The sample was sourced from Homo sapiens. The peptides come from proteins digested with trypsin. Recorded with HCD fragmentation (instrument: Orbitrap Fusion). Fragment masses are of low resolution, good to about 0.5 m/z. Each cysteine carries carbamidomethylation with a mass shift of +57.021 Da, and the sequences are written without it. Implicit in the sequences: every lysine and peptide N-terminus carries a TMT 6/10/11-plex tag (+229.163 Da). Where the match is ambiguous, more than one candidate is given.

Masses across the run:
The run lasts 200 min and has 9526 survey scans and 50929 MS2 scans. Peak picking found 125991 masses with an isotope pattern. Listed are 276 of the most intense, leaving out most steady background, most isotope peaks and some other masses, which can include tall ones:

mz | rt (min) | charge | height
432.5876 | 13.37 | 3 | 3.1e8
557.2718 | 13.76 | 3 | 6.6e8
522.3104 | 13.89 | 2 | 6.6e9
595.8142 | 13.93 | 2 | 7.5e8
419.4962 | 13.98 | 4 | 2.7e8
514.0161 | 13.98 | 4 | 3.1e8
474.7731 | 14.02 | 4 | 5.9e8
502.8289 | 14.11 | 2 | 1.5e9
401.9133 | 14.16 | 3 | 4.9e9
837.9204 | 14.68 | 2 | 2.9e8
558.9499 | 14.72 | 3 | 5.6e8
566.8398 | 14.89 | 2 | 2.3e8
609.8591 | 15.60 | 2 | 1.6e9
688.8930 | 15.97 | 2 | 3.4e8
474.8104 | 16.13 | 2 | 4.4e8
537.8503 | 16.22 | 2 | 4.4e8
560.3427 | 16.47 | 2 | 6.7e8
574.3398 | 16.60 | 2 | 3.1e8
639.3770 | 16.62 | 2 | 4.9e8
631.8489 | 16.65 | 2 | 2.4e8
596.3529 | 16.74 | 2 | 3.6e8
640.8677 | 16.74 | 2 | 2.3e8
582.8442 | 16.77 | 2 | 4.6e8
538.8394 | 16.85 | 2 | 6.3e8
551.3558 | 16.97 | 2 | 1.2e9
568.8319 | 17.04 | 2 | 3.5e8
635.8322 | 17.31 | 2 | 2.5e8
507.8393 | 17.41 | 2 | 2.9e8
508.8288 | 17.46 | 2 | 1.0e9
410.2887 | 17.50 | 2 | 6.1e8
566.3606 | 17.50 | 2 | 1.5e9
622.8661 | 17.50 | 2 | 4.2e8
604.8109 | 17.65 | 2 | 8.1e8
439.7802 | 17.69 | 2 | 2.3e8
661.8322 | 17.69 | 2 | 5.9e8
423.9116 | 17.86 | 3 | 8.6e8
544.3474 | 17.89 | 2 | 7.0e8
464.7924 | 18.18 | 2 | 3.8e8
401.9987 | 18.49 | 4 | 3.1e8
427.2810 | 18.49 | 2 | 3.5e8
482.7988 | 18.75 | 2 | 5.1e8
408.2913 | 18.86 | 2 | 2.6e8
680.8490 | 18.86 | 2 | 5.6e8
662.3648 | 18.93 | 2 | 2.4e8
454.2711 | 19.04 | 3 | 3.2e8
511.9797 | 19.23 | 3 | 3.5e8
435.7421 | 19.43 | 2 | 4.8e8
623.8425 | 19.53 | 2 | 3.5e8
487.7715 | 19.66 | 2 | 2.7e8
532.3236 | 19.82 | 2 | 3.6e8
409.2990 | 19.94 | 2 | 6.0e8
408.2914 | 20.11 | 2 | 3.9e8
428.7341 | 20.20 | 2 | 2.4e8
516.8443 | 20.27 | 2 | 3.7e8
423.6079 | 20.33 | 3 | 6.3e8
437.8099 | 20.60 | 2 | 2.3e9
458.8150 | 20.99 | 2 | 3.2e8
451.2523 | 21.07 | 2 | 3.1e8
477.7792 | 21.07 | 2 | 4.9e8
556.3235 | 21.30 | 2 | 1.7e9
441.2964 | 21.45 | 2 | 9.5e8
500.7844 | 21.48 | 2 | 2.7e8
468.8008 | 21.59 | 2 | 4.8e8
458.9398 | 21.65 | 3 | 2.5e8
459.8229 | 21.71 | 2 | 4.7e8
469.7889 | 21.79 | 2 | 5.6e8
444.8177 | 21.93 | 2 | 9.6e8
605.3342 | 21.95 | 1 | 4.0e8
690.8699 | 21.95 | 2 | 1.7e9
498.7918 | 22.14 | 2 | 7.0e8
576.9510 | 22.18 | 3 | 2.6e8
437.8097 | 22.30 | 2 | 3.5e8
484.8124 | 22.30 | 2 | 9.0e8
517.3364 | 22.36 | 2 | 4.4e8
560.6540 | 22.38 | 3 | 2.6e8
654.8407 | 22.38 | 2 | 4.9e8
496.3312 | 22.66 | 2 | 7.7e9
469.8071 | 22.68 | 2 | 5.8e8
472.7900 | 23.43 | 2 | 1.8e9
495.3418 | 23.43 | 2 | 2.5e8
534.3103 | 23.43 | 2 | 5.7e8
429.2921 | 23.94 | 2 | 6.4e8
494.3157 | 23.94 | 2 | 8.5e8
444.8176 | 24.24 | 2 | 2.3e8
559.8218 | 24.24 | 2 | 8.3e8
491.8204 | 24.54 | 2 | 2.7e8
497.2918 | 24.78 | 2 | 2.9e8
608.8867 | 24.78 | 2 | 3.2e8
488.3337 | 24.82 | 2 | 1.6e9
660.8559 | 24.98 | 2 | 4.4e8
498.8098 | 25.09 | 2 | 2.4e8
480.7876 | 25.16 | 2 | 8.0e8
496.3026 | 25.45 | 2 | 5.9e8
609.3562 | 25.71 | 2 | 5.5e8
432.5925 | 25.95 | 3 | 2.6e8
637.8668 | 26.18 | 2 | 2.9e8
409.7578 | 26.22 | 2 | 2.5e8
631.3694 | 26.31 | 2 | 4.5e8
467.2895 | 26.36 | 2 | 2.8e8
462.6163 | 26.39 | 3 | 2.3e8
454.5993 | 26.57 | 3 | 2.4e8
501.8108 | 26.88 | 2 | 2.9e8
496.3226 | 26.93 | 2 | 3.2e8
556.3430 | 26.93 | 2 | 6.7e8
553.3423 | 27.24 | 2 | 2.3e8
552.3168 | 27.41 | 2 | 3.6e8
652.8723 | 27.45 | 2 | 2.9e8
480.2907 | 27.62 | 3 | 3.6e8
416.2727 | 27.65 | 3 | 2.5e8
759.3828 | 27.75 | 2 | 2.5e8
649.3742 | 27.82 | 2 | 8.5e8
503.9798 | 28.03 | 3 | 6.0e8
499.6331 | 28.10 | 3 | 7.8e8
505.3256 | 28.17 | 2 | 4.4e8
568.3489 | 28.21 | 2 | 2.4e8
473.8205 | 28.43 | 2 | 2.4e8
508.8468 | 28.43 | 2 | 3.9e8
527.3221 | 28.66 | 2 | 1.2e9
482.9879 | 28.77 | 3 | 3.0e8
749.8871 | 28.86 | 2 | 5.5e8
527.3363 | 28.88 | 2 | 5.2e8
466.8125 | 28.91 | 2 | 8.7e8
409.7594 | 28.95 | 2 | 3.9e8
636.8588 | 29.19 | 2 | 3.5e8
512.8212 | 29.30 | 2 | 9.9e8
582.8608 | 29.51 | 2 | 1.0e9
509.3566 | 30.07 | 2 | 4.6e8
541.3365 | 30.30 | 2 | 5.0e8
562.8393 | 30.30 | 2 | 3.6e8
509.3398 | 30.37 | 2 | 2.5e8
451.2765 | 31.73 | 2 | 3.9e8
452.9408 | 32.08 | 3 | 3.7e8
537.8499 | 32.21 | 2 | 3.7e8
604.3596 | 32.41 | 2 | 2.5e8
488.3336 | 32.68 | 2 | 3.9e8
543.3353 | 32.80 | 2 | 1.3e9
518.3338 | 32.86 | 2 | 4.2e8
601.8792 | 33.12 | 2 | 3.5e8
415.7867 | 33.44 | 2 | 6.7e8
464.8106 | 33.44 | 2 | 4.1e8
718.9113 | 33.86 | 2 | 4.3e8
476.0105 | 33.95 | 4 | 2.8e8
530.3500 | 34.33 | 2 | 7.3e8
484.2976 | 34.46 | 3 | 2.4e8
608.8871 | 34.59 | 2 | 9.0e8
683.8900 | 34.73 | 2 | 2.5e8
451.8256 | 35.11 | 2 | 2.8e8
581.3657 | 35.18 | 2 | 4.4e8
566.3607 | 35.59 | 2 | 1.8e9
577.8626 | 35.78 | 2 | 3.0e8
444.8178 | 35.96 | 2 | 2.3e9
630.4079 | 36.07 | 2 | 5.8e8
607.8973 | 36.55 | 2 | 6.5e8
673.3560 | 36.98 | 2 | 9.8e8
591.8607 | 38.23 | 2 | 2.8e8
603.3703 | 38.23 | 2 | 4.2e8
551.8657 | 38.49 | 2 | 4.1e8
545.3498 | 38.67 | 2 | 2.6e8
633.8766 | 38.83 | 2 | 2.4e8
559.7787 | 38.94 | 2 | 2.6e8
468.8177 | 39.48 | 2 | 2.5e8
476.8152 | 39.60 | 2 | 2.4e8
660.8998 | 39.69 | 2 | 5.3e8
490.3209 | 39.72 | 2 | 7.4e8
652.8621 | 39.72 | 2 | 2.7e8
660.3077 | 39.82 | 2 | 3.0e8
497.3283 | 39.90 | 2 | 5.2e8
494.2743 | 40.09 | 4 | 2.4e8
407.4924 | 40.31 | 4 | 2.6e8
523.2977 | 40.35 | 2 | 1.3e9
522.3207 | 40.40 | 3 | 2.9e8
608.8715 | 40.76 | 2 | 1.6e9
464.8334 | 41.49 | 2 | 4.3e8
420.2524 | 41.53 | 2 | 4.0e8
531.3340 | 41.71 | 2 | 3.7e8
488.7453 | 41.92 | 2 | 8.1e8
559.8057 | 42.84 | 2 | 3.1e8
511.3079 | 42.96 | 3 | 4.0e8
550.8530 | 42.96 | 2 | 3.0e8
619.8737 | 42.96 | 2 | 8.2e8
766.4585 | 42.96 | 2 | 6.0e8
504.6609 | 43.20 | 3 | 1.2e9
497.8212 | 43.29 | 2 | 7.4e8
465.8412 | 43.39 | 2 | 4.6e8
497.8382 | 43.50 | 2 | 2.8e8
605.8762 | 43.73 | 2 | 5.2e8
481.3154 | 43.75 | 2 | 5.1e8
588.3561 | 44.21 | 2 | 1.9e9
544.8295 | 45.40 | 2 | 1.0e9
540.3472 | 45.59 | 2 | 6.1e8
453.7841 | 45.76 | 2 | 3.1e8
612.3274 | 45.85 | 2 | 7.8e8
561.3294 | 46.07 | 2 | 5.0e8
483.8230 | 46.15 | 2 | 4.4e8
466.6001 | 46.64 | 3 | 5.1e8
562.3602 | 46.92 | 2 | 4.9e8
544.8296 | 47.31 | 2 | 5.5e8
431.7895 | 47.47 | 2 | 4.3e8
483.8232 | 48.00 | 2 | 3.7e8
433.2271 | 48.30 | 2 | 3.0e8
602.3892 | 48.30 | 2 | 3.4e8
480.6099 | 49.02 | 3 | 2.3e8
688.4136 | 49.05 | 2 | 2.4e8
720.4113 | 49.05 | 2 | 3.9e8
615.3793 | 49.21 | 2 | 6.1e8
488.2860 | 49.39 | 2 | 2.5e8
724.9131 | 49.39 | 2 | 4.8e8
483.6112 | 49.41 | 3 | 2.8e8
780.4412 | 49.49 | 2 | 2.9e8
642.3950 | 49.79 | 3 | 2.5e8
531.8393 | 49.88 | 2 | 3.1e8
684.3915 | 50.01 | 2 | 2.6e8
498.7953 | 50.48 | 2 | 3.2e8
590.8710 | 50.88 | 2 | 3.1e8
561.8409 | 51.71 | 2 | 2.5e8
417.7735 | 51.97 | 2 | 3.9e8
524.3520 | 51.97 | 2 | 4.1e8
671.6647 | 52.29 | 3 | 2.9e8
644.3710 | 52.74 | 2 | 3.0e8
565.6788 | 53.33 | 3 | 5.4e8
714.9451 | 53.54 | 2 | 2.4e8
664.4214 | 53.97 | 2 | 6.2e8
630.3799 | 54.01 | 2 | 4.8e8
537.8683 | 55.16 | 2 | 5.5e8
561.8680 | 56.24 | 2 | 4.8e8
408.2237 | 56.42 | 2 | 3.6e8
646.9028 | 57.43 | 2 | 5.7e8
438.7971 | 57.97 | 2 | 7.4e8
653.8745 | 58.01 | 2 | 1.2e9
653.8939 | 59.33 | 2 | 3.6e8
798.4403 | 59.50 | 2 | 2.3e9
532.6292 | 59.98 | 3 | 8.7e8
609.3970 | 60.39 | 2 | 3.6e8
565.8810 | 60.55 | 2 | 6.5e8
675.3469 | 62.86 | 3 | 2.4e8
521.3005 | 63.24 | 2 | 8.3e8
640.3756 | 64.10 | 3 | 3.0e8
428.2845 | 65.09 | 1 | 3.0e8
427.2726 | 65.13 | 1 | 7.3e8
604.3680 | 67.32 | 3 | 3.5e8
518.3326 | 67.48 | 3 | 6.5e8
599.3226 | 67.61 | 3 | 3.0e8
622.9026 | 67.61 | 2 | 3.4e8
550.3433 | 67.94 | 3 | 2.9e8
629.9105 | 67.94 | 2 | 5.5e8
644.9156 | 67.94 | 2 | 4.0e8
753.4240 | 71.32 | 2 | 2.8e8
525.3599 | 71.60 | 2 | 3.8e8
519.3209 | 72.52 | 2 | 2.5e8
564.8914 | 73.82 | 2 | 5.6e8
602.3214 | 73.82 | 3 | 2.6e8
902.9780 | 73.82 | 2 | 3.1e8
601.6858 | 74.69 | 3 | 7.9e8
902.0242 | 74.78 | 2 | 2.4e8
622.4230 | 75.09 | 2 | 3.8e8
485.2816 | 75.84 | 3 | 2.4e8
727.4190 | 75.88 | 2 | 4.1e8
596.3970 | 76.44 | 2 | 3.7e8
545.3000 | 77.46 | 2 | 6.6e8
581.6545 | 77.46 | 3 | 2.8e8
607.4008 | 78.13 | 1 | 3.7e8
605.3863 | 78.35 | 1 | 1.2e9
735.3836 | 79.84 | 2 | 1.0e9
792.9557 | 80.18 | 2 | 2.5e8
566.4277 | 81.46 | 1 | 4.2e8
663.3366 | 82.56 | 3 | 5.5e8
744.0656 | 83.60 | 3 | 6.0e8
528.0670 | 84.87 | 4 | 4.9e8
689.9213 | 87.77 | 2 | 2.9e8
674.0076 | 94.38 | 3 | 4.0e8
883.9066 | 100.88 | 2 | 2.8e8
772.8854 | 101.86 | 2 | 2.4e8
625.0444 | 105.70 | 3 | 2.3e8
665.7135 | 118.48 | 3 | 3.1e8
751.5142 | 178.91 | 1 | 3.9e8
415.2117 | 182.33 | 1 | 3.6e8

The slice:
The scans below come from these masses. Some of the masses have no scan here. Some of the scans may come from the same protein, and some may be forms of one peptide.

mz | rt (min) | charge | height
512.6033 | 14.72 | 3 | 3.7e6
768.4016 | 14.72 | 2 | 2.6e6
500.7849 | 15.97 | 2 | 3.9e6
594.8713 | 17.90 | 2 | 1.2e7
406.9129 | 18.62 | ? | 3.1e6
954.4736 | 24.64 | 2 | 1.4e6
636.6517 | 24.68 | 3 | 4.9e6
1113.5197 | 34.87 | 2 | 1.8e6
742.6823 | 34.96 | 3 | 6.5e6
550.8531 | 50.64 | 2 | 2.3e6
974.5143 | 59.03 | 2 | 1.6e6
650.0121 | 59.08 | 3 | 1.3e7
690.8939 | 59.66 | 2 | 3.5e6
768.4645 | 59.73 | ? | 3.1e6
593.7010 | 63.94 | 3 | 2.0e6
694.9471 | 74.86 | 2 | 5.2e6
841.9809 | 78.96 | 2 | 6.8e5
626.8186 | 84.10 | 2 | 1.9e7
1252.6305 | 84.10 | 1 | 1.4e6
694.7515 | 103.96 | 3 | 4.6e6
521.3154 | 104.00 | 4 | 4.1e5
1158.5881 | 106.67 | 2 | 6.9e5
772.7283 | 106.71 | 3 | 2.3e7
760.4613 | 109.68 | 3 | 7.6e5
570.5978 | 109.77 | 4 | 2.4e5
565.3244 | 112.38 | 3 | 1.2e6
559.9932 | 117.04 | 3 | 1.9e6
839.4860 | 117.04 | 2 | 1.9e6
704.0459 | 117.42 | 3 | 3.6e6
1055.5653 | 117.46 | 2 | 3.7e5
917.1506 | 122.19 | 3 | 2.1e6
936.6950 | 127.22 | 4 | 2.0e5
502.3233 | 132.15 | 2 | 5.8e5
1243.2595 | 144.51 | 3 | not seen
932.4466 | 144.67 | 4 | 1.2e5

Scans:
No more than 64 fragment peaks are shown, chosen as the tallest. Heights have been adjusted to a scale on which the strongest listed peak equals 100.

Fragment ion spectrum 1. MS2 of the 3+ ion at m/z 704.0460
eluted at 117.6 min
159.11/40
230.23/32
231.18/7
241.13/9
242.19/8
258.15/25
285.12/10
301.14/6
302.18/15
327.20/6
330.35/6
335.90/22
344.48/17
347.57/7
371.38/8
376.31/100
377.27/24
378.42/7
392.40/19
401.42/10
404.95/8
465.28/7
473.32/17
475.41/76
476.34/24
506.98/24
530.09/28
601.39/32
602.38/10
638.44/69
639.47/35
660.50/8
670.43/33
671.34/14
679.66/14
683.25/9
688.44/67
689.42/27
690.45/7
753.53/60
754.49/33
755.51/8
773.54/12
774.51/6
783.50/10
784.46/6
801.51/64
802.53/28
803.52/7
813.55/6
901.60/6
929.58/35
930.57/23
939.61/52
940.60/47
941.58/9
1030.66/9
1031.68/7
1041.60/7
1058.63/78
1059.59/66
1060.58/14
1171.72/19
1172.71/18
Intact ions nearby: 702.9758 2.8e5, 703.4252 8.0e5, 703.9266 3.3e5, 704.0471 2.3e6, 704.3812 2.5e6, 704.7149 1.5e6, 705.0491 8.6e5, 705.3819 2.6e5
Putative IDs:
- NEQSLQEIWDYVK, probability 99%
Protein: LINE-1 retrotransposable element ORF1 protein (L1RE1, Q9UN81)
Peak labels: [(376.31, "y1"), (1058.63, "b7"), (475.41, "y2"), (638.44, "y3"), (688.44, "b4"), (1059.59, "b7 isotope"), (801.51, "b5"), (753.53, "y4"), (939.61, "y5"), (159.11, "W immonium"), (929.58, "b6"), (639.47, "y3 isotope"), (670.43, "b4-H2O or b9-H2O 2+"), (754.49, "y4 isotope"), (601.39, "b3"), (530.09, "b7 2+"), (802.53, "b5 isotope"), (689.42, "b4 isotope"), (377.27, "y1 isotope"), (476.34, "y2 isotope"), (930.57, "b6 isotope"), (1171.72, "b8"), (473.32, "b2"), (679.66, "b9 2+"), (773.54, "a5"), (401.42, "b5 2+"), (602.38, "b3 isotope"), (783.50, "b5-H2O"), (465.28, "b6 2+"), (1041.60, "b7-NH3"), (901.60, "a6")]

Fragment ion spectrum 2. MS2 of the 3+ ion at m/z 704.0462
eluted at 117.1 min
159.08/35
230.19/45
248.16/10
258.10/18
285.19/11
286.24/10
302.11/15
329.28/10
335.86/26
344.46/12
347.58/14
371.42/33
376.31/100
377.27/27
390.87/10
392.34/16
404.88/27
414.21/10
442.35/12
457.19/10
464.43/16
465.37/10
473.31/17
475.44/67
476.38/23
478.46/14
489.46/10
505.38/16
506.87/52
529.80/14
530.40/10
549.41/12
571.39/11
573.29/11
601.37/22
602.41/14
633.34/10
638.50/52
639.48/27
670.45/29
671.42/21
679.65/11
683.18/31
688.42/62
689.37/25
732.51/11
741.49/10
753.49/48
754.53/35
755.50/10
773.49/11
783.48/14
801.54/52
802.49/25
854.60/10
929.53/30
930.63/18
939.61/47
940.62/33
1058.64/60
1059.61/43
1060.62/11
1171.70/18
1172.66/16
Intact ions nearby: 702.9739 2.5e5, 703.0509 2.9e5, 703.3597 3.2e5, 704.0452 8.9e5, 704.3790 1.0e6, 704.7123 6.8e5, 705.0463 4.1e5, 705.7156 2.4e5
Same precursor as scan 1. Recurring here: that scan's b7 2+, b8, b9 2+, y1, y2, y3, y4 and y5.
Putative IDs:
- NEQSLQEIWDYVK, probability 99%
Protein: LINE-1 retrotransposable element ORF1 protein (L1RE1, Q9UN81)
Peak labels: [(376.31, "y1"), (475.44, "y2"), (688.42, "b4"), (1058.64, "b7"), (638.50, "y3"), (801.54, "b5"), (753.49, "y4"), (939.61, "y5"), (1059.61, "b7 isotope"), (159.08, "W immonium"), (940.62, "y5 isotope"), (929.53, "b6"), (670.45, "b4-H2O or b9-H2O 2+"), (377.27, "y1 isotope"), (639.48, "y3 isotope"), (689.37, "b4 isotope"), (802.49, "b5 isotope"), (476.38, "y2 isotope"), (601.37, "b3"), (930.63, "b6 isotope"), (1171.70, "b8"), (473.31, "b2"), (1172.66, "b8 isotope"), (529.80, "b7 2+"), (783.48, "b5-H2O"), (773.49, "a5"), (679.65, "b9 2+")]

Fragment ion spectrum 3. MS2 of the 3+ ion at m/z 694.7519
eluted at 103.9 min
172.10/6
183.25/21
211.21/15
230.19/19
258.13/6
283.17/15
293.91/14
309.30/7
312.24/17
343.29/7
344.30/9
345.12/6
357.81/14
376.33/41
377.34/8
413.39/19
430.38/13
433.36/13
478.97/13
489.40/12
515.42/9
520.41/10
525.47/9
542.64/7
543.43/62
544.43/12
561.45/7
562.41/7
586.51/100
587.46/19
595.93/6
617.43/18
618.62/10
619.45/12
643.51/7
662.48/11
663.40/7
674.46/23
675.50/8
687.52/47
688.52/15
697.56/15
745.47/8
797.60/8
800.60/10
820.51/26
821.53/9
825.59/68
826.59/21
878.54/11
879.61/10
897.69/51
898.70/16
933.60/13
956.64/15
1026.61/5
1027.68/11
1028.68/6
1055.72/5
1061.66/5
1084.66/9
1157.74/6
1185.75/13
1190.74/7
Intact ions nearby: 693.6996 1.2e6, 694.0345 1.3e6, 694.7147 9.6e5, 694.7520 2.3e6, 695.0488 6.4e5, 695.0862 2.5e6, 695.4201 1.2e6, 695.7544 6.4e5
Putative IDs:
- ISLPGQMAGTPITPLK, probability 99%
Protein: Golgi reassembly-stacking protein 2 (GORASP2, Q9H8Y8)
Peak labels: [(586.51, "y3"), (825.59, "b6"), (543.43, "b3"), (897.69, "y6"), (687.52, "y4"), (376.33, "y1"), (826.59, "b6 isotope"), (413.39, "b6 2+ or b2-NH3"), (587.46, "y3 isotope"), (898.70, "y6 isotope"), (956.64, "b7"), (697.56, "b5"), (688.52, "y4 isotope"), (293.91, "y3 2+"), (430.38, "b2"), (478.97, "b7 2+"), (1185.75, "b10"), (544.43, "b3 isotope"), (489.40, "y2"), (1027.68, "b8"), (800.60, "y5"), (515.42, "a3"), (344.30, "y4 2+"), (525.47, "b3-H2O"), (1084.66, "b9"), (377.34, "y1 isotope"), (343.29, "b1"), (1028.68, "b8 isotope"), (1055.72, "y8")]

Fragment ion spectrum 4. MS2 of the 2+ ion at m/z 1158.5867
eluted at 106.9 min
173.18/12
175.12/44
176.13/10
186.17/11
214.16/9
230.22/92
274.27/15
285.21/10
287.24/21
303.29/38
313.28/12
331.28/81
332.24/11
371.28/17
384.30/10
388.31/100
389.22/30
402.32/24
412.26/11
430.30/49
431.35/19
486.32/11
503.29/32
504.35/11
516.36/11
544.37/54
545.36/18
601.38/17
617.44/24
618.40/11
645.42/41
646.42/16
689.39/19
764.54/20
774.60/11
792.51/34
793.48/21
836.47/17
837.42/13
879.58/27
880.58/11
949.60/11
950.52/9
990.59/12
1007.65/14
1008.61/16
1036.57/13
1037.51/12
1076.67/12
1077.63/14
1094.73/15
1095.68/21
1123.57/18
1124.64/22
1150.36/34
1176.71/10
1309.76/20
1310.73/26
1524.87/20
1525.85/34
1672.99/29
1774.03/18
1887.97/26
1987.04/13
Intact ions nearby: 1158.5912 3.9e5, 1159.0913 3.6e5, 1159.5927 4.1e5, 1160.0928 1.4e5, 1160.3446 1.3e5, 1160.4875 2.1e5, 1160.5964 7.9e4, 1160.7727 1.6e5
Putative IDs:
- TVNTFSQSVSSLFGEDNVR, probability 99%
Protein: BRI3-binding protein (BRI3BP, Q8WY22)
Peak labels: [(388.31, "y3"), (331.28, "b1"), (544.37, "b3"), (430.30, "b2"), (175.12, "y1"), (645.42, "b4"), (303.29, "a1"), (792.51, "b5"), (503.29, "y4"), (389.22, "y3 isotope"), (879.58, "b6"), (402.32, "a2"), (617.44, "a4"), (793.48, "b5 isotope"), (1309.76, "y12"), (764.54, "a5"), (1524.87, "y14"), (689.39, "y6"), (431.35, "b2 isotope"), (545.36, "b3 isotope"), (1123.57, "y10"), (836.47, "y7"), (371.28, "y3-NH3"), (646.42, "b4 isotope"), (274.27, "y2"), (1094.73, "b8"), (1007.65, "b7"), (1077.63, "b8-NH3"), (1036.57, "y9"), (990.59, "b7-NH3"), (1076.67, "b8-H2O"), (949.60, "y8"), (486.32, "y4-NH3"), (880.58, "b6 isotope"), (412.26, "b2-H2O"), (774.60, "b5-H2O"), (516.36, "a3"), (504.35, "y4 isotope"), (1176.71, "b9-NH3")]

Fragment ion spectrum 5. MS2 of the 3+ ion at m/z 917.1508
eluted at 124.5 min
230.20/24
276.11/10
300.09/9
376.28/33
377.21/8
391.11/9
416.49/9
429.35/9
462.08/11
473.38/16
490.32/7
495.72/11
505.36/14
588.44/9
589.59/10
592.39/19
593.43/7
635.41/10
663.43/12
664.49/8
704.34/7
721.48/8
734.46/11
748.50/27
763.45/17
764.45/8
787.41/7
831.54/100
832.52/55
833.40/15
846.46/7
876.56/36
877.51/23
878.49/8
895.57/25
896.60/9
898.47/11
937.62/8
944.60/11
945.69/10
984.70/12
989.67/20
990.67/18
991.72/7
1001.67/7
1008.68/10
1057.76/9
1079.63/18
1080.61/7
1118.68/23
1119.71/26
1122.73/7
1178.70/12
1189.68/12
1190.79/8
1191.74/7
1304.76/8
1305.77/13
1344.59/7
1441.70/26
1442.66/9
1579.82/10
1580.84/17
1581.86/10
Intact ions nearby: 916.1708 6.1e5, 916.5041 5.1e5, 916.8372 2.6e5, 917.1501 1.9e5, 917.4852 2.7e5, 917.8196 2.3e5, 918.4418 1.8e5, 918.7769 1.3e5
Putative IDs:
- PYEGSILEADCDILIPAASEK, probability 99%
Protein: Glutamate dehydrogenase 1, mitochondrial (GLUD1, P00367)
Peak labels: [(831.54, "y6"), (832.52, "y6 isotope"), (876.56, "b6"), (376.28, "y1"), (877.51, "b6 isotope"), (1118.68, "b8"), (989.67, "b7"), (592.39, "y3"), (1079.63, "b18 2+"), (763.45, "b5"), (505.36, "y2"), (663.43, "y4"), (1178.70, "b20-H2O 2+"), (1189.68, "b9"), (944.60, "y7"), (734.46, "y5"), (1008.68, "b16 2+"), (1579.82, "b12"), (1057.76, "y8"), (416.49, "y6 2+"), (764.45, "b5 isotope"), (937.62, "y15 2+"), (1190.79, "b9 isotope"), (377.21, "y1 isotope"), (1304.76, "b10"), (490.32, "b2"), (593.43, "y3 isotope")]

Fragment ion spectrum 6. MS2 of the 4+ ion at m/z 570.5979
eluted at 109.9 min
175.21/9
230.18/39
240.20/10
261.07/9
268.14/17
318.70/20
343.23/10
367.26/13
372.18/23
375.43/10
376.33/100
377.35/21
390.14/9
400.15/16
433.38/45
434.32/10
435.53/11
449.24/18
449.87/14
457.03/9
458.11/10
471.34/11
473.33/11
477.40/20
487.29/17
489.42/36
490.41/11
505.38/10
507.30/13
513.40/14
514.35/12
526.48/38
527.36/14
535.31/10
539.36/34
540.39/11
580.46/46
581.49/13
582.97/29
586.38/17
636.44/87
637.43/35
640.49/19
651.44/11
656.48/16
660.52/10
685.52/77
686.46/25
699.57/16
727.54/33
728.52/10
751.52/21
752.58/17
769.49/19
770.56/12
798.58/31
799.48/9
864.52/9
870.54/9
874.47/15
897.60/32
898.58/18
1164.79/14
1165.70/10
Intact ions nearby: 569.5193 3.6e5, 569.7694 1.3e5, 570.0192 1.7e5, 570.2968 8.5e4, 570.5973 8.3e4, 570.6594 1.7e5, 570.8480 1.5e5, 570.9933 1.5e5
Putative IDs:
- FHALAQPGLPGLVLPYK, probability 99%
Protein: DNA replication factor Cdt1 (CDT1, Q9H211)
Peak labels: [(376.33, "y1"), (636.44, "y3"), (526.48, "b8 2+"), (637.43, "y3 isotope"), (539.36, "y2"), (897.60, "b6"), (582.97, "b9 2+"), (751.52, "b5-H2O"), (318.70, "y3 2+"), (769.49, "b5"), (898.58, "b6 isotope"), (449.24, "b6 2+"), (1164.79, "b9"), (540.39, "y2 isotope"), (375.43, "y4 2+"), (1165.70, "b9 isotope")]

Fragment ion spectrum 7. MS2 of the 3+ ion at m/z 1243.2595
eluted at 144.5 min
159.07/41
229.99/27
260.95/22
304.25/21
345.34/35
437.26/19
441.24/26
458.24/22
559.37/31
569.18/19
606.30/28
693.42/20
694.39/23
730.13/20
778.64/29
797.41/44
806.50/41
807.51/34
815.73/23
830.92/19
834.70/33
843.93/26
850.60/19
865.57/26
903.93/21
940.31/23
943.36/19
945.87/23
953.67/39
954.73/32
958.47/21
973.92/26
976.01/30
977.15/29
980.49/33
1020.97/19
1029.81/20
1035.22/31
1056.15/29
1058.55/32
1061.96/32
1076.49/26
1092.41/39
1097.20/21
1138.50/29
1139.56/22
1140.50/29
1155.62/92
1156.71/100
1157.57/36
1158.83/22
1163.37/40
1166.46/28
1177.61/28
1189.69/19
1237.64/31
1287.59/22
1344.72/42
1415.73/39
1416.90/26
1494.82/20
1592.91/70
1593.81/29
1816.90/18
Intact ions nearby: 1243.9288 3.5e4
Putative IDs: unassigned

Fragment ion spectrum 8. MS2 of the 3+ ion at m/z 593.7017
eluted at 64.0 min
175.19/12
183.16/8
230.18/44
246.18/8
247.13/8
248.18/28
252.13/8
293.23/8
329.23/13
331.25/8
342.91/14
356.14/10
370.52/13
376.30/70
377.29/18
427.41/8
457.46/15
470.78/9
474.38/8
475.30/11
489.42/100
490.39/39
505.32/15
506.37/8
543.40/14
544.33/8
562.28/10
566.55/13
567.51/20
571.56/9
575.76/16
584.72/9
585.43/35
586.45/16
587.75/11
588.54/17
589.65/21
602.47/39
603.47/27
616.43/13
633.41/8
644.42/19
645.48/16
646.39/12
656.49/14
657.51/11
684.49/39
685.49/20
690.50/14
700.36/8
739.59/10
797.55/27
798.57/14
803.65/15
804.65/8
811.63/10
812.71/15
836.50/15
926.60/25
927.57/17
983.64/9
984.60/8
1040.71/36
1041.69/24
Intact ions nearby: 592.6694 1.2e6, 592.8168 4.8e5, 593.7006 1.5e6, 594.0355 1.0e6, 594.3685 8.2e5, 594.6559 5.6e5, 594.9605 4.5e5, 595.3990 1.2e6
Putative IDs:
- VQQVIENHILK, probability 99%
Protein: DNA-binding protein RFXANK (RFXANK, O14593)
Peak labels: [(489.42, "y2"), (376.30, "y1"), (490.39, "y2 isotope"), (602.47, "y3"), (684.49, "b4"), (1040.71, "b7"), (585.43, "b3"), (797.55, "b5"), (926.60, "b6"), (1041.69, "b7 isotope"), (589.65, "b8 2+ or y8-NH3 2+"), (685.49, "b4 isotope"), (377.29, "y1 isotope"), (927.57, "b6 isotope"), (586.45, "b3 isotope"), (457.46, "b2"), (798.57, "b5 isotope"), (656.49, "a4"), (329.23, "b1"), (370.52, "y4 2+"), (587.75, "precursor-H2O 3+"), (739.59, "y4"), (427.41, "y5 2+")]

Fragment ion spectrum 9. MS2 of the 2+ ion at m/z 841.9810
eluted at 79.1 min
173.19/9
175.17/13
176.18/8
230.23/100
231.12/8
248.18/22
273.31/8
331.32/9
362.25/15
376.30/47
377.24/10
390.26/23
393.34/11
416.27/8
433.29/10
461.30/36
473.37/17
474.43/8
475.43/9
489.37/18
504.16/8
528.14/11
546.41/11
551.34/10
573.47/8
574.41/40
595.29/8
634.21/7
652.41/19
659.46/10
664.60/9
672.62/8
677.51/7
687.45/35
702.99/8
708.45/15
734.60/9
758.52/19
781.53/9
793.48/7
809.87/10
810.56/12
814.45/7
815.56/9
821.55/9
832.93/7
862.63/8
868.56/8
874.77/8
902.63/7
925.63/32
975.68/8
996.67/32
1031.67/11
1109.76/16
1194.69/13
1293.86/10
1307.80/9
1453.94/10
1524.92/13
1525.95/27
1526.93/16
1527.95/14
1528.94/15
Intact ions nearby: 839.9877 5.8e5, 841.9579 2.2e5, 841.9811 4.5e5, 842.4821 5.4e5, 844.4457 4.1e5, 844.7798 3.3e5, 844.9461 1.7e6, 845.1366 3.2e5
Putative IDs:
- YWELQGSTLK, probability 90%
Protein: Lysine-specific demethylase 5B (KDM5B, Q9UGL1)
Peak labels: [(376.30, "y1"), (489.37, "y2"), (708.45, "b3"), (1194.69, "b8"), (393.34, "b1"), (659.46, "y4-H2O"), (377.24, "y1 isotope"), (551.34, "a2"), (1307.80, "b9"), (734.60, "y5"), (821.55, "b4"), (862.63, "y6"), (975.68, "y7"), (573.47, "y3-NH3"), (793.48, "a4"), (677.51, "y4"), (832.93, "precursor-H2O 2+")]

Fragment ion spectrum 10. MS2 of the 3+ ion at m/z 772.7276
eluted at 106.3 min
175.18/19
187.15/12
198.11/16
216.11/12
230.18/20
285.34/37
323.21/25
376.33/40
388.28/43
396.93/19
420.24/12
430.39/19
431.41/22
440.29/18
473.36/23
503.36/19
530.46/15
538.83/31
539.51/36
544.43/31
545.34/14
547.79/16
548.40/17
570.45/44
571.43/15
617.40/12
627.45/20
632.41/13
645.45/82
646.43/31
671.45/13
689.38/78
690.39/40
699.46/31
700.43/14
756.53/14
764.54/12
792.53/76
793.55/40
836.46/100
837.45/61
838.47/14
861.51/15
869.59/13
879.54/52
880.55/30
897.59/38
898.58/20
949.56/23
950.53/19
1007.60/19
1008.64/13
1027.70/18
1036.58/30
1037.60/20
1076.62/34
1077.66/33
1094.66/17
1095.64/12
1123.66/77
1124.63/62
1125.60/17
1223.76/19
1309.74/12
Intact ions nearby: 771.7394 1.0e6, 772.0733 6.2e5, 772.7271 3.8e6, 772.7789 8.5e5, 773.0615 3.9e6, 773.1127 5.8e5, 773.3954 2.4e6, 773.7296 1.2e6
The same neutral mass as scan 4, in a different charge state. The peaks in common include that scan's y3, y4, y6, y7, y8, y9, y10 and y12.
Putative IDs:
- TVNTFSQSVSSLFGEDNVR, probability 99%
Protein: BRI3-binding protein (BRI3BP, Q8WY22)
Peak labels: [(836.46, "y7"), (645.45, "b4"), (689.38, "y6"), (1123.66, "y10"), (792.53, "b5"), (1124.63, "y10 isotope"), (837.45, "y7 isotope"), (879.54, "b6"), (388.28, "y3"), (690.39, "y6 isotope"), (793.55, "b5 isotope"), (1076.62, "b8-H2O"), (646.43, "b4 isotope"), (544.43, "b3"), (880.55, "b6 isotope"), (1036.58, "y9"), (323.21, "b4 2+"), (949.56, "y8"), (1037.60, "y9 isotope"), (627.45, "b4-H2O"), (175.18, "y1"), (1007.60, "b7"), (396.93, "b5 2+"), (503.36, "y4"), (430.39, "b2"), (440.29, "b6 2+"), (1094.66, "b8"), (861.51, "b6-H2O"), (545.34, "b3 isotope"), (1008.64, "b7 isotope"), (632.41, "y5"), (671.45, "y6-H2O"), (1095.64, "b8 isotope"), (764.54, "a5"), (1309.74, "y12"), (617.40, "a4")]

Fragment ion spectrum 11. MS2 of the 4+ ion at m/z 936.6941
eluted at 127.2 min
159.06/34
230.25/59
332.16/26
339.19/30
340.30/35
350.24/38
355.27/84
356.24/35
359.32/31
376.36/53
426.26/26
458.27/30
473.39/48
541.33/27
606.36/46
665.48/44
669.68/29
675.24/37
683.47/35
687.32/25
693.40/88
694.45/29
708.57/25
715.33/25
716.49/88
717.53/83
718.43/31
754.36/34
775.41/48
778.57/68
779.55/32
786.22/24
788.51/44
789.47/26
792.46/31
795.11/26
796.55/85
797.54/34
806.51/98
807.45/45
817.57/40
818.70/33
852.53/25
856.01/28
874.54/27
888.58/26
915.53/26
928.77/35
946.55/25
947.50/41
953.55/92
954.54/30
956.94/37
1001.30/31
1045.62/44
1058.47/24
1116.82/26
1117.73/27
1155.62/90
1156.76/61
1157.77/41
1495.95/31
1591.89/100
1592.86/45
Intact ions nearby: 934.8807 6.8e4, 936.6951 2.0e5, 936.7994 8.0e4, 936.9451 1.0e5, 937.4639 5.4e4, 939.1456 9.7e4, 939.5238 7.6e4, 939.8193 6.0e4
Putative IDs:
- DFNSIFSDM(ox)GAWTLPSHPPELPGPESETPGER at M+1, probability 85%
Protein: HCLS1-associated protein X-1 (HAX1, O00165)
Peak labels: [(1591.89, "y15"), (806.51, "b5"), (953.55, "b6"), (1155.62, "y11 or b8"), (693.40, "b4"), (796.55, "y15 2+"), (775.41, "y7"), (606.36, "b3"), (807.45, "b5 isotope"), (788.51, "b5-H2O"), (956.94, "y18 2+"), (159.06, "W immonium"), (458.27, "y4"), (954.54, "b6 isotope"), (694.45, "b4 isotope"), (856.01, "y16-H2O 2+"), (541.33, "y5-H2O"), (1058.47, "y10")]

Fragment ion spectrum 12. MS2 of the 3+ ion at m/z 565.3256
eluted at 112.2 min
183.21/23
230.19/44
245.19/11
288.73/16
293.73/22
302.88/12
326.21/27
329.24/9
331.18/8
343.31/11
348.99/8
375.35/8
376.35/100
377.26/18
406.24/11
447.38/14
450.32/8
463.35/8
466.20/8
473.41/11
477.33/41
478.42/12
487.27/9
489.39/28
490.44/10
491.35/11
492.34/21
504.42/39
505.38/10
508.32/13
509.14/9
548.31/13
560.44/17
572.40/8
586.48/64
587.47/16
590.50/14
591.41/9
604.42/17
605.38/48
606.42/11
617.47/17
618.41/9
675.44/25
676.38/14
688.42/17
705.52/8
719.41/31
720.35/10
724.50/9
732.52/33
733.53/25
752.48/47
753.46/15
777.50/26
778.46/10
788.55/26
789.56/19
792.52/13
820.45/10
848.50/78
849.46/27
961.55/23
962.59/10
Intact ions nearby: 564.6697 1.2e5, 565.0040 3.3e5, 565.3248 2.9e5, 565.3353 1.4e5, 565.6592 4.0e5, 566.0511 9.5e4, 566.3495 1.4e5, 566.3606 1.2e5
Putative IDs:
- DFIM(ox)PLDLGAK, probability 99%
Protein: D-2-hydroxyglutarate dehydrogenase, mitochondrial (D2HGDH, Q8N465)
Peak labels: [(376.35, "y1"), (605.38, "b3"), (752.48, "b4"), (504.42, "y3"), (732.52, "y5"), (675.44, "y10 2+"), (492.34, "b2"), (377.26, "y1 isotope"), (617.47, "y4"), (753.46, "b4 isotope"), (447.38, "y2"), (606.42, "b3 isotope"), (505.38, "y3 isotope"), (724.50, "a4"), (618.41, "y4 isotope")]

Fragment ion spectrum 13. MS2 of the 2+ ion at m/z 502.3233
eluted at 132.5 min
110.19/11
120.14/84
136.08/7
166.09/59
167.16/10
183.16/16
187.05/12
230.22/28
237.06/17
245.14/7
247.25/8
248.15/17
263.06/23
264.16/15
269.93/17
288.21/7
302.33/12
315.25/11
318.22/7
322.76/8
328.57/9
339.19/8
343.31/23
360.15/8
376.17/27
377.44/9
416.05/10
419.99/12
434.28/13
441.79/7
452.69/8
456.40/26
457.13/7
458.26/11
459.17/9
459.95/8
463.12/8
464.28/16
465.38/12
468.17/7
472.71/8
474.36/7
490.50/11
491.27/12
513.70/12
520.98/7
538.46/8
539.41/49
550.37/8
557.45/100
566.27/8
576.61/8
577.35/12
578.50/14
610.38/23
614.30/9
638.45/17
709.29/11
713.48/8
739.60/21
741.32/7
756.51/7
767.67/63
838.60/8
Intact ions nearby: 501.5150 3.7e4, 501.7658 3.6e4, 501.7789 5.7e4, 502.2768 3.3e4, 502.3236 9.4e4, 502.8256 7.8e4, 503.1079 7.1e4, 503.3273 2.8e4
Putative IDs: not identified

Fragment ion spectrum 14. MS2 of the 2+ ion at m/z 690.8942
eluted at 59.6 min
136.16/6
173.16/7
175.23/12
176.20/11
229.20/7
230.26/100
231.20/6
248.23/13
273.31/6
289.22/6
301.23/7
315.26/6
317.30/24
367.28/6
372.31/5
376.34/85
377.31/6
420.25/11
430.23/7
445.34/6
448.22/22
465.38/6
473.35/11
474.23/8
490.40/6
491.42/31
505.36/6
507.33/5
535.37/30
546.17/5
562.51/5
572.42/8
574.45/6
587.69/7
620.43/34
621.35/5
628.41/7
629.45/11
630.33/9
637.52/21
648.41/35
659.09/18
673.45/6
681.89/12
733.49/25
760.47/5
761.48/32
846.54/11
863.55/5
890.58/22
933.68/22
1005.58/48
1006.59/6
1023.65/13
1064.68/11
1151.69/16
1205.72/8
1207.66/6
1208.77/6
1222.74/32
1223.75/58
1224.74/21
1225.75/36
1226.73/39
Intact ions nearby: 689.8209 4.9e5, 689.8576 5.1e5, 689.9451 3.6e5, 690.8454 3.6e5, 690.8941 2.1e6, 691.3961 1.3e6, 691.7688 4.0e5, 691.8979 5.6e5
Putative IDs:
- SMSLLEDK, probability 99%
Protein: Retinoid-inducible serine carboxypeptidase (SCPEP1, Q9HB40)
Peak labels: [(376.34, "y1"), (1005.58, "b7"), (648.41, "b4"), (620.43, "y3"), (761.48, "b5"), (491.42, "y2"), (535.37, "b3"), (733.49, "y4"), (317.30, "b1"), (448.22, "b2"), (890.58, "b6"), (933.68, "y6"), (681.89, "precursor-H2O 2+"), (846.54, "y5"), (1064.68, "y7"), (420.25, "a2"), (473.35, "y2-H2O"), (430.23, "b2-H2O"), (289.22, "a1"), (367.28, "y4 2+"), (377.31, "y1 isotope"), (1006.59, "b7 isotope"), (507.33, "a3"), (621.35, "y3 isotope")]

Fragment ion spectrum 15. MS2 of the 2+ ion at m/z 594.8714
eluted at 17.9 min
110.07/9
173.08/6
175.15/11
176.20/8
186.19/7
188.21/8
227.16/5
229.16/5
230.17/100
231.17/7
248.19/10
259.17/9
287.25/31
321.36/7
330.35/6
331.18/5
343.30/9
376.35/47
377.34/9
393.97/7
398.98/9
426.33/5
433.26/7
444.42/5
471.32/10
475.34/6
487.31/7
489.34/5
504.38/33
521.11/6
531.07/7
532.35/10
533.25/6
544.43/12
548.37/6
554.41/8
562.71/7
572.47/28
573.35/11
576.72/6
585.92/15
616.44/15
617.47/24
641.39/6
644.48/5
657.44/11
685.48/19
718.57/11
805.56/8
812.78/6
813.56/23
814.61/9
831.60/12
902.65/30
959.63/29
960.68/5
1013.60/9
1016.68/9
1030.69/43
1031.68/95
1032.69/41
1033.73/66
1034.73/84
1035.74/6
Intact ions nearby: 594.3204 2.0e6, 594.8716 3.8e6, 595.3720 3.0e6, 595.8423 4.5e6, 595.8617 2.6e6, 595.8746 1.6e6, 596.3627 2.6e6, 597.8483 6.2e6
Putative IDs:
- GPSTIQK, probability 99%
Protein: Transcription elongation factor SPT6 (SUPT6H, Q7KZ85)
Peak labels: [(376.35, "y1"), (504.38, "y2"), (287.25, "b1"), (902.65, "y6"), (572.47, "b4"), (617.47, "y3"), (813.56, "b6"), (685.48, "b5"), (585.92, "precursor-H2O 2+"), (544.43, "a4"), (573.35, "b4 isotope"), (657.44, "a5"), (718.57, "y4"), (471.32, "b3"), (377.34, "y1 isotope"), (259.17, "a1"), (814.61, "b6 isotope"), (805.56, "y5"), (554.41, "b4-H2O"), (487.31, "y2-NH3")]

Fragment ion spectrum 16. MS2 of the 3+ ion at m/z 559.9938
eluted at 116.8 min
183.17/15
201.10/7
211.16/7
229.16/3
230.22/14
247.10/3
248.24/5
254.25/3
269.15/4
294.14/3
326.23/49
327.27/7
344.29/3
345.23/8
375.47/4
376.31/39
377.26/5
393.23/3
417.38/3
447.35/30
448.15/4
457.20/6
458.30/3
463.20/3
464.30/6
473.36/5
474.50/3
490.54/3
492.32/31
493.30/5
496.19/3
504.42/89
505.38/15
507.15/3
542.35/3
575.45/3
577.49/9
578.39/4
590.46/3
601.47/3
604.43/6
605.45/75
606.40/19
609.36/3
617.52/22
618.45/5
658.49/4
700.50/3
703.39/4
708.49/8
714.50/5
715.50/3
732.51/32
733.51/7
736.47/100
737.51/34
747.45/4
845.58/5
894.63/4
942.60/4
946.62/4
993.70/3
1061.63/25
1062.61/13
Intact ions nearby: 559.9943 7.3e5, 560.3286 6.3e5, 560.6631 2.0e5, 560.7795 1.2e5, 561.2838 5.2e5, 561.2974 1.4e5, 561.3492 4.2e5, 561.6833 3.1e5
Against scan 12, the neutral mass is about 16.00 Da lighter. The peaks in common include scan 12's b2, b3, y1, y2, y3, y4 and y5. Shifted by that mass: that scan's b4 to 736.47.
Putative IDs:
- DFIMPLDLGAK, probability 99%
Protein: D-2-hydroxyglutarate dehydrogenase, mitochondrial (D2HGDH, Q8N465)
Peak labels: [(736.47, "b4"), (504.42, "y3"), (605.45, "b3"), (376.31, "y1"), (737.51, "b4 isotope"), (732.51, "y5"), (492.32, "b2"), (447.35, "y2"), (1061.63, "b7"), (617.52, "y4"), (606.40, "b3 isotope"), (505.38, "y3 isotope"), (1062.61, "b7 isotope"), (577.49, "a3"), (708.49, "a4"), (345.23, "b1"), (733.51, "y5 isotope"), (464.30, "a2"), (714.50, "y5-H2O"), (845.58, "y6"), (493.30, "b2 isotope"), (618.45, "y4 isotope"), (377.26, "y1 isotope"), (942.60, "y7"), (448.15, "y2 isotope"), (946.62, "b6"), (417.38, "b5 2+")]

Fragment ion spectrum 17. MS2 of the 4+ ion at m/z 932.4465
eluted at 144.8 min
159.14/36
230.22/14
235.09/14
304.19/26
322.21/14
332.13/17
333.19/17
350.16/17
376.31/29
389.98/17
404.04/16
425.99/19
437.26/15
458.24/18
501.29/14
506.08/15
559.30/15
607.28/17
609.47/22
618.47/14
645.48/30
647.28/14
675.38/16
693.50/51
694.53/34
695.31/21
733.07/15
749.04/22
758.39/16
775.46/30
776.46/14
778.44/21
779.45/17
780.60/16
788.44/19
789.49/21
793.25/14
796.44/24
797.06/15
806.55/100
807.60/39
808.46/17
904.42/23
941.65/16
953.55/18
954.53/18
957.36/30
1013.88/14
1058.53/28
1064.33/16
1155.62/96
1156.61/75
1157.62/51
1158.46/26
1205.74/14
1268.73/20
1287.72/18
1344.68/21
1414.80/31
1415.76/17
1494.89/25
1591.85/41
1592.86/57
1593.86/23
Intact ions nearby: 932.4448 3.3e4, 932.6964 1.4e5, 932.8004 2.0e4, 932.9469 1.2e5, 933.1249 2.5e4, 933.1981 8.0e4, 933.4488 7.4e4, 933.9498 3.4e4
Putative IDs:
- DFNSIFSDMGAWTLPSHPPELPGPESETPGER, probability 99%
Protein: HCLS1-associated protein X-1 (HAX1, O00165)
Peak labels: [(806.55, "b5"), (1155.62, "y11 or b8"), (693.50, "b4"), (1591.85, "y15"), (807.60, "b5 isotope"), (159.14, "W immonium"), (1414.80, "b11"), (957.36, "y18 2+"), (775.46, "y7"), (1058.53, "y10"), (304.19, "y2"), (1494.89, "y14"), (796.44, "y15 2+"), (904.42, "y8"), (789.49, "b5-NH3"), (1268.73, "y12"), (788.44, "b5-H2O"), (458.24, "y4"), (953.55, "b6"), (1415.76, "b11 isotope"), (675.38, "b4-H2O"), (758.39, "y7-NH3"), (1064.33, "y20 2+"), (559.30, "y5"), (1013.88, "y19 2+"), (776.46, "y7 isotope"), (501.29, "y9 2+")]

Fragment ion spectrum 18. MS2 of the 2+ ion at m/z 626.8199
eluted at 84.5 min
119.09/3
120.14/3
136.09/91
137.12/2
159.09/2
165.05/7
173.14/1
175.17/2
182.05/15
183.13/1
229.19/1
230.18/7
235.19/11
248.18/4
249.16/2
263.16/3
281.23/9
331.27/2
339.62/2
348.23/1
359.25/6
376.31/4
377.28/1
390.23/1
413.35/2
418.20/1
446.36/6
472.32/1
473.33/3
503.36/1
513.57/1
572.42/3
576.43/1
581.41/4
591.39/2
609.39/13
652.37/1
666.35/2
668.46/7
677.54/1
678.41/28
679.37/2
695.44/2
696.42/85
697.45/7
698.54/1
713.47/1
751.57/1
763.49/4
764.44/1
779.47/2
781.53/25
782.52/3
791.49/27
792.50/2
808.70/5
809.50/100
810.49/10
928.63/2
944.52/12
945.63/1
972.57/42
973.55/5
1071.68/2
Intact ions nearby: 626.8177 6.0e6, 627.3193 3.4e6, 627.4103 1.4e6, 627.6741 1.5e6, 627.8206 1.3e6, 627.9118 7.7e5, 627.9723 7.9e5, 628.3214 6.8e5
Putative IDs:
- ESYSIYVY, probability 99%
Protein: Histone H2B type 3-B (H2BC26, Q8N257) (or a close relative)
Peak labels: [(809.50, "b5"), (136.09, "Y immonium"), (696.42, "b4"), (972.57, "b6"), (678.41, "b4-H2O"), (791.49, "b5-H2O"), (781.53, "a5"), (182.05, "y1"), (609.39, "b3"), (944.52, "a6"), (810.49, "b5 isotope"), (281.23, "y2"), (668.46, "a4"), (697.45, "b4 isotope"), (446.36, "b2"), (359.25, "b1"), (973.55, "b6 isotope"), (581.41, "a3"), (263.16, "y2-H2O"), (679.37, "b4-H2O isotope"), (331.27, "a1"), (591.39, "b3-H2O"), (1071.68, "b7")]

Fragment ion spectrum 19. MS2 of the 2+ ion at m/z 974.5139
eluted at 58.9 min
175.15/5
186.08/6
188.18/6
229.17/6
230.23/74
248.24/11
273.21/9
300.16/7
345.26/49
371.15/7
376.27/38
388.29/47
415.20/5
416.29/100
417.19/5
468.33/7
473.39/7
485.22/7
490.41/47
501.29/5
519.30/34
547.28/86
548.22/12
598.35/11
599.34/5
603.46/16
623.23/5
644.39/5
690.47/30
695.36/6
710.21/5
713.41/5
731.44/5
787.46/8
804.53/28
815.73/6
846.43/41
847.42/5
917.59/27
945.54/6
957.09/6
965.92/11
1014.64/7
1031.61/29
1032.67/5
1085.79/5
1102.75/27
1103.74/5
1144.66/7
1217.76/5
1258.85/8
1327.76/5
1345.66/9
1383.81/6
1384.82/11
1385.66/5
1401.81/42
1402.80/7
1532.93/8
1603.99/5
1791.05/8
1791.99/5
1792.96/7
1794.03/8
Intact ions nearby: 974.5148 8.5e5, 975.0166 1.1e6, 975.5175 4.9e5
Putative IDs:
- DAMPSDANLNSINK, probability 99%
Protein: Protein phosphatase 3 catalytic subunit alpha (PPP3CA, Q08209)
Peak labels: [(416.29, "b2"), (547.28, "b3"), (345.26, "b1"), (490.41, "y2"), (388.29, "a2"), (1401.81, "y11"), (846.43, "b6"), (376.27, "y1"), (519.30, "a3"), (690.47, "y4"), (1031.61, "y7"), (804.53, "y5"), (1102.75, "y8"), (917.59, "y6"), (603.46, "y3"), (548.22, "b3 isotope"), (1384.82, "y11-NH3"), (1345.66, "b11"), (787.46, "y5-NH3"), (1258.85, "b10"), (1532.93, "y12"), (1402.80, "y11 isotope"), (473.39, "y2-NH3"), (1144.66, "b9"), (1383.81, "y11-H2O"), (1032.67, "y7 isotope"), (1103.74, "y8 isotope"), (417.19, "b2 isotope"), (1603.99, "y13"), (644.39, "b4"), (1217.76, "y9"), (731.44, "b5"), (1327.76, "b11-H2O"), (1385.66, "y11-NH3 isotope"), (847.42, "b6 isotope"), (1085.79, "y8-NH3"), (713.41, "b5-H2O")]

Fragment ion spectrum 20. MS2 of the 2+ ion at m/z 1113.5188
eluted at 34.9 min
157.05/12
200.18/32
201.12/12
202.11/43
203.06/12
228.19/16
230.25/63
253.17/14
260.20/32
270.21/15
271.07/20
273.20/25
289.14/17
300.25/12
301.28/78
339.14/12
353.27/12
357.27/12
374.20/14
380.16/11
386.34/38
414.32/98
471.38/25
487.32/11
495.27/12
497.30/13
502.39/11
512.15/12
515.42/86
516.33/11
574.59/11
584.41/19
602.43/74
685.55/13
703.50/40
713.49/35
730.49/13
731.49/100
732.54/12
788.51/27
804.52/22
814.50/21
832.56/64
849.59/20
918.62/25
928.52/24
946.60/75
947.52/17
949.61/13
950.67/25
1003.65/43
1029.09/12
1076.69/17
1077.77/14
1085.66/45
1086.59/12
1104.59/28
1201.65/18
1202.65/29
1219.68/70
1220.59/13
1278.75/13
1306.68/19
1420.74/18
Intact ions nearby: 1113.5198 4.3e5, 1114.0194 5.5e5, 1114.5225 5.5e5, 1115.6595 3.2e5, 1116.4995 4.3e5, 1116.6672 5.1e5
Putative IDs:
- ALTSETNGTDSNGSNSSNIQ, probability 99%
Protein: Protein phosphatase 3 catalytic subunit alpha (PPP3CA, Q08209)
Peak labels: [(731.49, "b5"), (414.32, "b2"), (515.42, "b3"), (301.28, "b1"), (946.60, "b7"), (602.43, "b4"), (1219.68, "b10"), (832.56, "b6"), (1003.65, "b8"), (703.50, "a5"), (386.34, "a2"), (713.49, "b5-H2O"), (260.20, "y2"), (1202.65, "b10-NH3"), (788.51, "y8-H2O"), (918.62, "a7"), (273.20, "a1"), (928.52, "b7-H2O"), (804.52, "a6"), (814.50, "b6-H2O"), (584.41, "b4-H2O"), (1306.68, "b11"), (1420.74, "b12"), (1201.65, "b10-H2O"), (1076.69, "a9"), (947.52, "b7 isotope"), (374.20, "y3"), (1220.59, "b10 isotope"), (1278.75, "a11"), (497.30, "b3-H2O"), (357.27, "y3-NH3"), (732.54, "b5 isotope"), (516.33, "b3 isotope"), (487.32, "a3")]

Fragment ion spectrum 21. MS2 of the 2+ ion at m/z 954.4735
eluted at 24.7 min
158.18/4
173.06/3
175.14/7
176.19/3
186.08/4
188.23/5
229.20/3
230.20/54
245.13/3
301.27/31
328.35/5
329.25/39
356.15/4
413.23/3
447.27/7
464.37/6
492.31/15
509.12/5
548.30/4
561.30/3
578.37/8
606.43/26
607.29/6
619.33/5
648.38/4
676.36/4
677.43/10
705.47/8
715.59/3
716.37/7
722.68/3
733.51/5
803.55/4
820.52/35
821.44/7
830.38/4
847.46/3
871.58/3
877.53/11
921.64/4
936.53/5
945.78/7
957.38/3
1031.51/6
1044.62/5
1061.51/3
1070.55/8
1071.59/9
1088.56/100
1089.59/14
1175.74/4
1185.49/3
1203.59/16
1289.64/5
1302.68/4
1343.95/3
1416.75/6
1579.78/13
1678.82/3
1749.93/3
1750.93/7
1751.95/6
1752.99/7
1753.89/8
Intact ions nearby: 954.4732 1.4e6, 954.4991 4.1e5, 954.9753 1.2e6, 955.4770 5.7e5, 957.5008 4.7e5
Putative IDs:
- VYNVDGPSNNATGQSR, probability 99%
Protein: Vang-like protein 1 (VANGL1, Q8TAA9)
Peak labels: [(1088.56, "y11"), (329.25, "b1"), (820.52, "b5"), (301.27, "a1"), (606.43, "b3"), (1203.59, "y12"), (492.31, "b2"), (1089.59, "y11 isotope"), (1579.78, "y15"), (877.53, "b6"), (677.43, "a4"), (1071.59, "y11-NH3"), (1070.55, "y11-H2O"), (578.37, "a3"), (705.47, "b4"), (175.14, "y1"), (716.37, "y7-NH3"), (821.44, "b5 isotope"), (447.27, "y4"), (1416.75, "y14"), (1031.51, "y10"), (607.29, "b3 isotope"), (464.37, "a2"), (733.51, "y7"), (1044.62, "b8-NH3"), (619.33, "y6"), (1289.64, "b10"), (830.38, "y8-NH3"), (158.18, "y1-NH3"), (548.30, "y5"), (803.55, "b5-NH3"), (1302.68, "y13"), (1175.74, "b9"), (1185.49, "y12-H2O"), (847.46, "y8"), (1061.51, "b8"), (245.13, "y2-NH3")]

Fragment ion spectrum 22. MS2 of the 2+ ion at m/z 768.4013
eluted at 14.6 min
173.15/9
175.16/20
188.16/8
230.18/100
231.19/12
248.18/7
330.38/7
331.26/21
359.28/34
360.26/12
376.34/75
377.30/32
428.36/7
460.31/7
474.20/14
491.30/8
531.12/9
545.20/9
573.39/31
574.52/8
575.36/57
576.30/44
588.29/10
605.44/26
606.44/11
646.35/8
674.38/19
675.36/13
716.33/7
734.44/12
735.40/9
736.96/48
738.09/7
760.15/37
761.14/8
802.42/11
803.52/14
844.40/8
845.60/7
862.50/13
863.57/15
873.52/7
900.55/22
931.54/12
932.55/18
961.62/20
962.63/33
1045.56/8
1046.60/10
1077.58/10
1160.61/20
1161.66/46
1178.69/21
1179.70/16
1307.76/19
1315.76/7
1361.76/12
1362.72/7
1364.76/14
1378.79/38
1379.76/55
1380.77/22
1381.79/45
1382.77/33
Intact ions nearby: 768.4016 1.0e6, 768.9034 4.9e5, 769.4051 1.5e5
Putative IDs:
- ETDVQENDK, probability 99%
Protein: Thioredoxin domain-containing protein 16 (TXNDC16, Q9P2K2)
Peak labels: [(376.34, "y1"), (575.36, "b3"), (359.28, "b1"), (605.44, "y3"), (331.26, "a1"), (1160.61, "b8"), (961.62, "y6"), (674.38, "b4"), (862.50, "y5"), (931.54, "b6"), (734.44, "y4"), (606.44, "y3 isotope"), (802.42, "b5"), (588.29, "y3-NH3"), (491.30, "y2"), (844.40, "y5-H2O"), (646.35, "a4"), (1045.56, "b7"), (460.31, "b2"), (716.33, "y4-H2O")]

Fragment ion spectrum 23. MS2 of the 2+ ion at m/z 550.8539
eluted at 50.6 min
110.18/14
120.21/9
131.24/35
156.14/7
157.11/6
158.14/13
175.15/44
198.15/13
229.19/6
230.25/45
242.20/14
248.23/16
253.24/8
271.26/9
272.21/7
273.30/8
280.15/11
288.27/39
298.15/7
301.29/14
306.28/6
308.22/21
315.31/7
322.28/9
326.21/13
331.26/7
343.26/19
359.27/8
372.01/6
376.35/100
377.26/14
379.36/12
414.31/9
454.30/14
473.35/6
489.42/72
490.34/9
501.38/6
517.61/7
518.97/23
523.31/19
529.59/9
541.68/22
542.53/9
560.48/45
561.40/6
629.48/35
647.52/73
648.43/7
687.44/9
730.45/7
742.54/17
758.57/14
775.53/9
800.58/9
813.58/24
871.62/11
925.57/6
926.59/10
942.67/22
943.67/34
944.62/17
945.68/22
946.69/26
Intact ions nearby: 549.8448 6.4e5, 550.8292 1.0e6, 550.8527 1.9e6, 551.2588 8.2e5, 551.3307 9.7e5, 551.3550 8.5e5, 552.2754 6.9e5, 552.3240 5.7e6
Putative IDs:
- ALSQLALR, probability 99%
Protein: DNA replication factor Cdt1 (CDT1, Q9H211)
Peak labels: [(175.15, "y1"), (288.27, "y2"), (629.48, "b4"), (813.58, "b6"), (742.54, "b5"), (301.29, "b1"), (158.14, "y1-NH3"), (926.59, "b7"), (271.26, "y2-NH3"), (800.58, "y7"), (414.31, "b2"), (687.44, "y6"), (273.30, "a1"), (359.27, "y3"), (473.35, "a3"), (501.38, "b3")]

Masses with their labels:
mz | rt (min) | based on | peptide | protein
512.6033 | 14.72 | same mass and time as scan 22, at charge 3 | ETDVQENDK | TXNDC16
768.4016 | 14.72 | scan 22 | ETDVQENDK | TXNDC16
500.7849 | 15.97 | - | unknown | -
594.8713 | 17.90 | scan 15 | GPSTIQK | SUPT6H
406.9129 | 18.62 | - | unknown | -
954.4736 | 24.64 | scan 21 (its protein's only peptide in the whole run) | VYNVDGPSNNATGQSR | VANGL1 (rests on one peptide)
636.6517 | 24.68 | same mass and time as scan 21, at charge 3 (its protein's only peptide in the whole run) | VYNVDGPSNNATGQSR | VANGL1 (rests on one peptide)
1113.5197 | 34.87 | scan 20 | ALTSETNGTDSNGSNSSNIQ | PPP3CA
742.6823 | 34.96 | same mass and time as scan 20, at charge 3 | ALTSETNGTDSNGSNSSNIQ | PPP3CA
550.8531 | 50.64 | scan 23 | ALSQLALR | CDT1
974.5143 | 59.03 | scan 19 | DAMPSDANLNSINK | PPP3CA
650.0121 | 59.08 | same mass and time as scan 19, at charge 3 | DAMPSDANLNSINK | PPP3CA
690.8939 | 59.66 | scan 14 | SMSLLEDK | SCPEP1
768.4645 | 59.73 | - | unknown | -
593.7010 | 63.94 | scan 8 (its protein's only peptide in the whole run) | VQQVIENHILK | RFXANK (rests on one peptide)
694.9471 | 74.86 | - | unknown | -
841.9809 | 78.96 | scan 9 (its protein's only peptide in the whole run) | YWELQGSTLK | KDM5B (rests on one peptide)
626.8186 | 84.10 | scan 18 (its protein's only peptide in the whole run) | ESYSIYVY | H2BC26 (or a close relative) (rests on one peptide)
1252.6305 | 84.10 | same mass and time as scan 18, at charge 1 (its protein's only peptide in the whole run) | ESYSIYVY | H2BC26 (or a close relative) (rests on one peptide)
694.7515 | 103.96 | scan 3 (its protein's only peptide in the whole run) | ISLPGQMAGTPITPLK | GORASP2 (rests on one peptide)
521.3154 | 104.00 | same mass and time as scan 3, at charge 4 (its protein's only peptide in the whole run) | ISLPGQMAGTPITPLK | GORASP2 (rests on one peptide)
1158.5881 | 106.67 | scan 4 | TVNTFSQSVSSLFGEDNVR | BRI3BP
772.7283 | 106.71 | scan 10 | TVNTFSQSVSSLFGEDNVR | BRI3BP
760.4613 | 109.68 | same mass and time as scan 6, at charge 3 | FHALAQPGLPGLVLPYK | CDT1
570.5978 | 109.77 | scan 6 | FHALAQPGLPGLVLPYK | CDT1
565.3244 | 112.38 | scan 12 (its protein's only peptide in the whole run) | DFIM(ox)PLDLGAK | D2HGDH (rests on one peptide)
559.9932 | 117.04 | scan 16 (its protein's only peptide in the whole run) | DFIMPLDLGAK | D2HGDH (rests on one peptide)
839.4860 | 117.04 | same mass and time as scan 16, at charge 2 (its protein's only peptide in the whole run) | DFIMPLDLGAK | D2HGDH (rests on one peptide)
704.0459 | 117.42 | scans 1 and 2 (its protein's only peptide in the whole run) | NEQSLQEIWDYVK | L1RE1 (rests on one peptide)
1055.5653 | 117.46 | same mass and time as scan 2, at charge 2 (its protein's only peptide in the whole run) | NEQSLQEIWDYVK | L1RE1 (rests on one peptide)
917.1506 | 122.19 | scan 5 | PYEGSILEADCDILIPAASEK | GLUD1
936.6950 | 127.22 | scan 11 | DFNSIFSDM(ox)GAWTLPSHPPELPGPESETPGER at M+1 | HAX1
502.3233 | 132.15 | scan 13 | unknown | -
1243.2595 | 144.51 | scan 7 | unknown | -
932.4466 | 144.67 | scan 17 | DFNSIFSDMGAWTLPSHPPELPGPESETPGER | HAX1

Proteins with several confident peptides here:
- Scans 6 and 23: 2 peptides of DNA replication factor Cdt1 (CDT1, Q9H211). These scans cover residues 173-189 and 378-385 of its 546 residues.
- Scans 19 and 20: 2 peptides of Protein phosphatase 3 catalytic subunit alpha (PPP3CA, Q08209). These scans cover residues 488-521 of its 521 residues.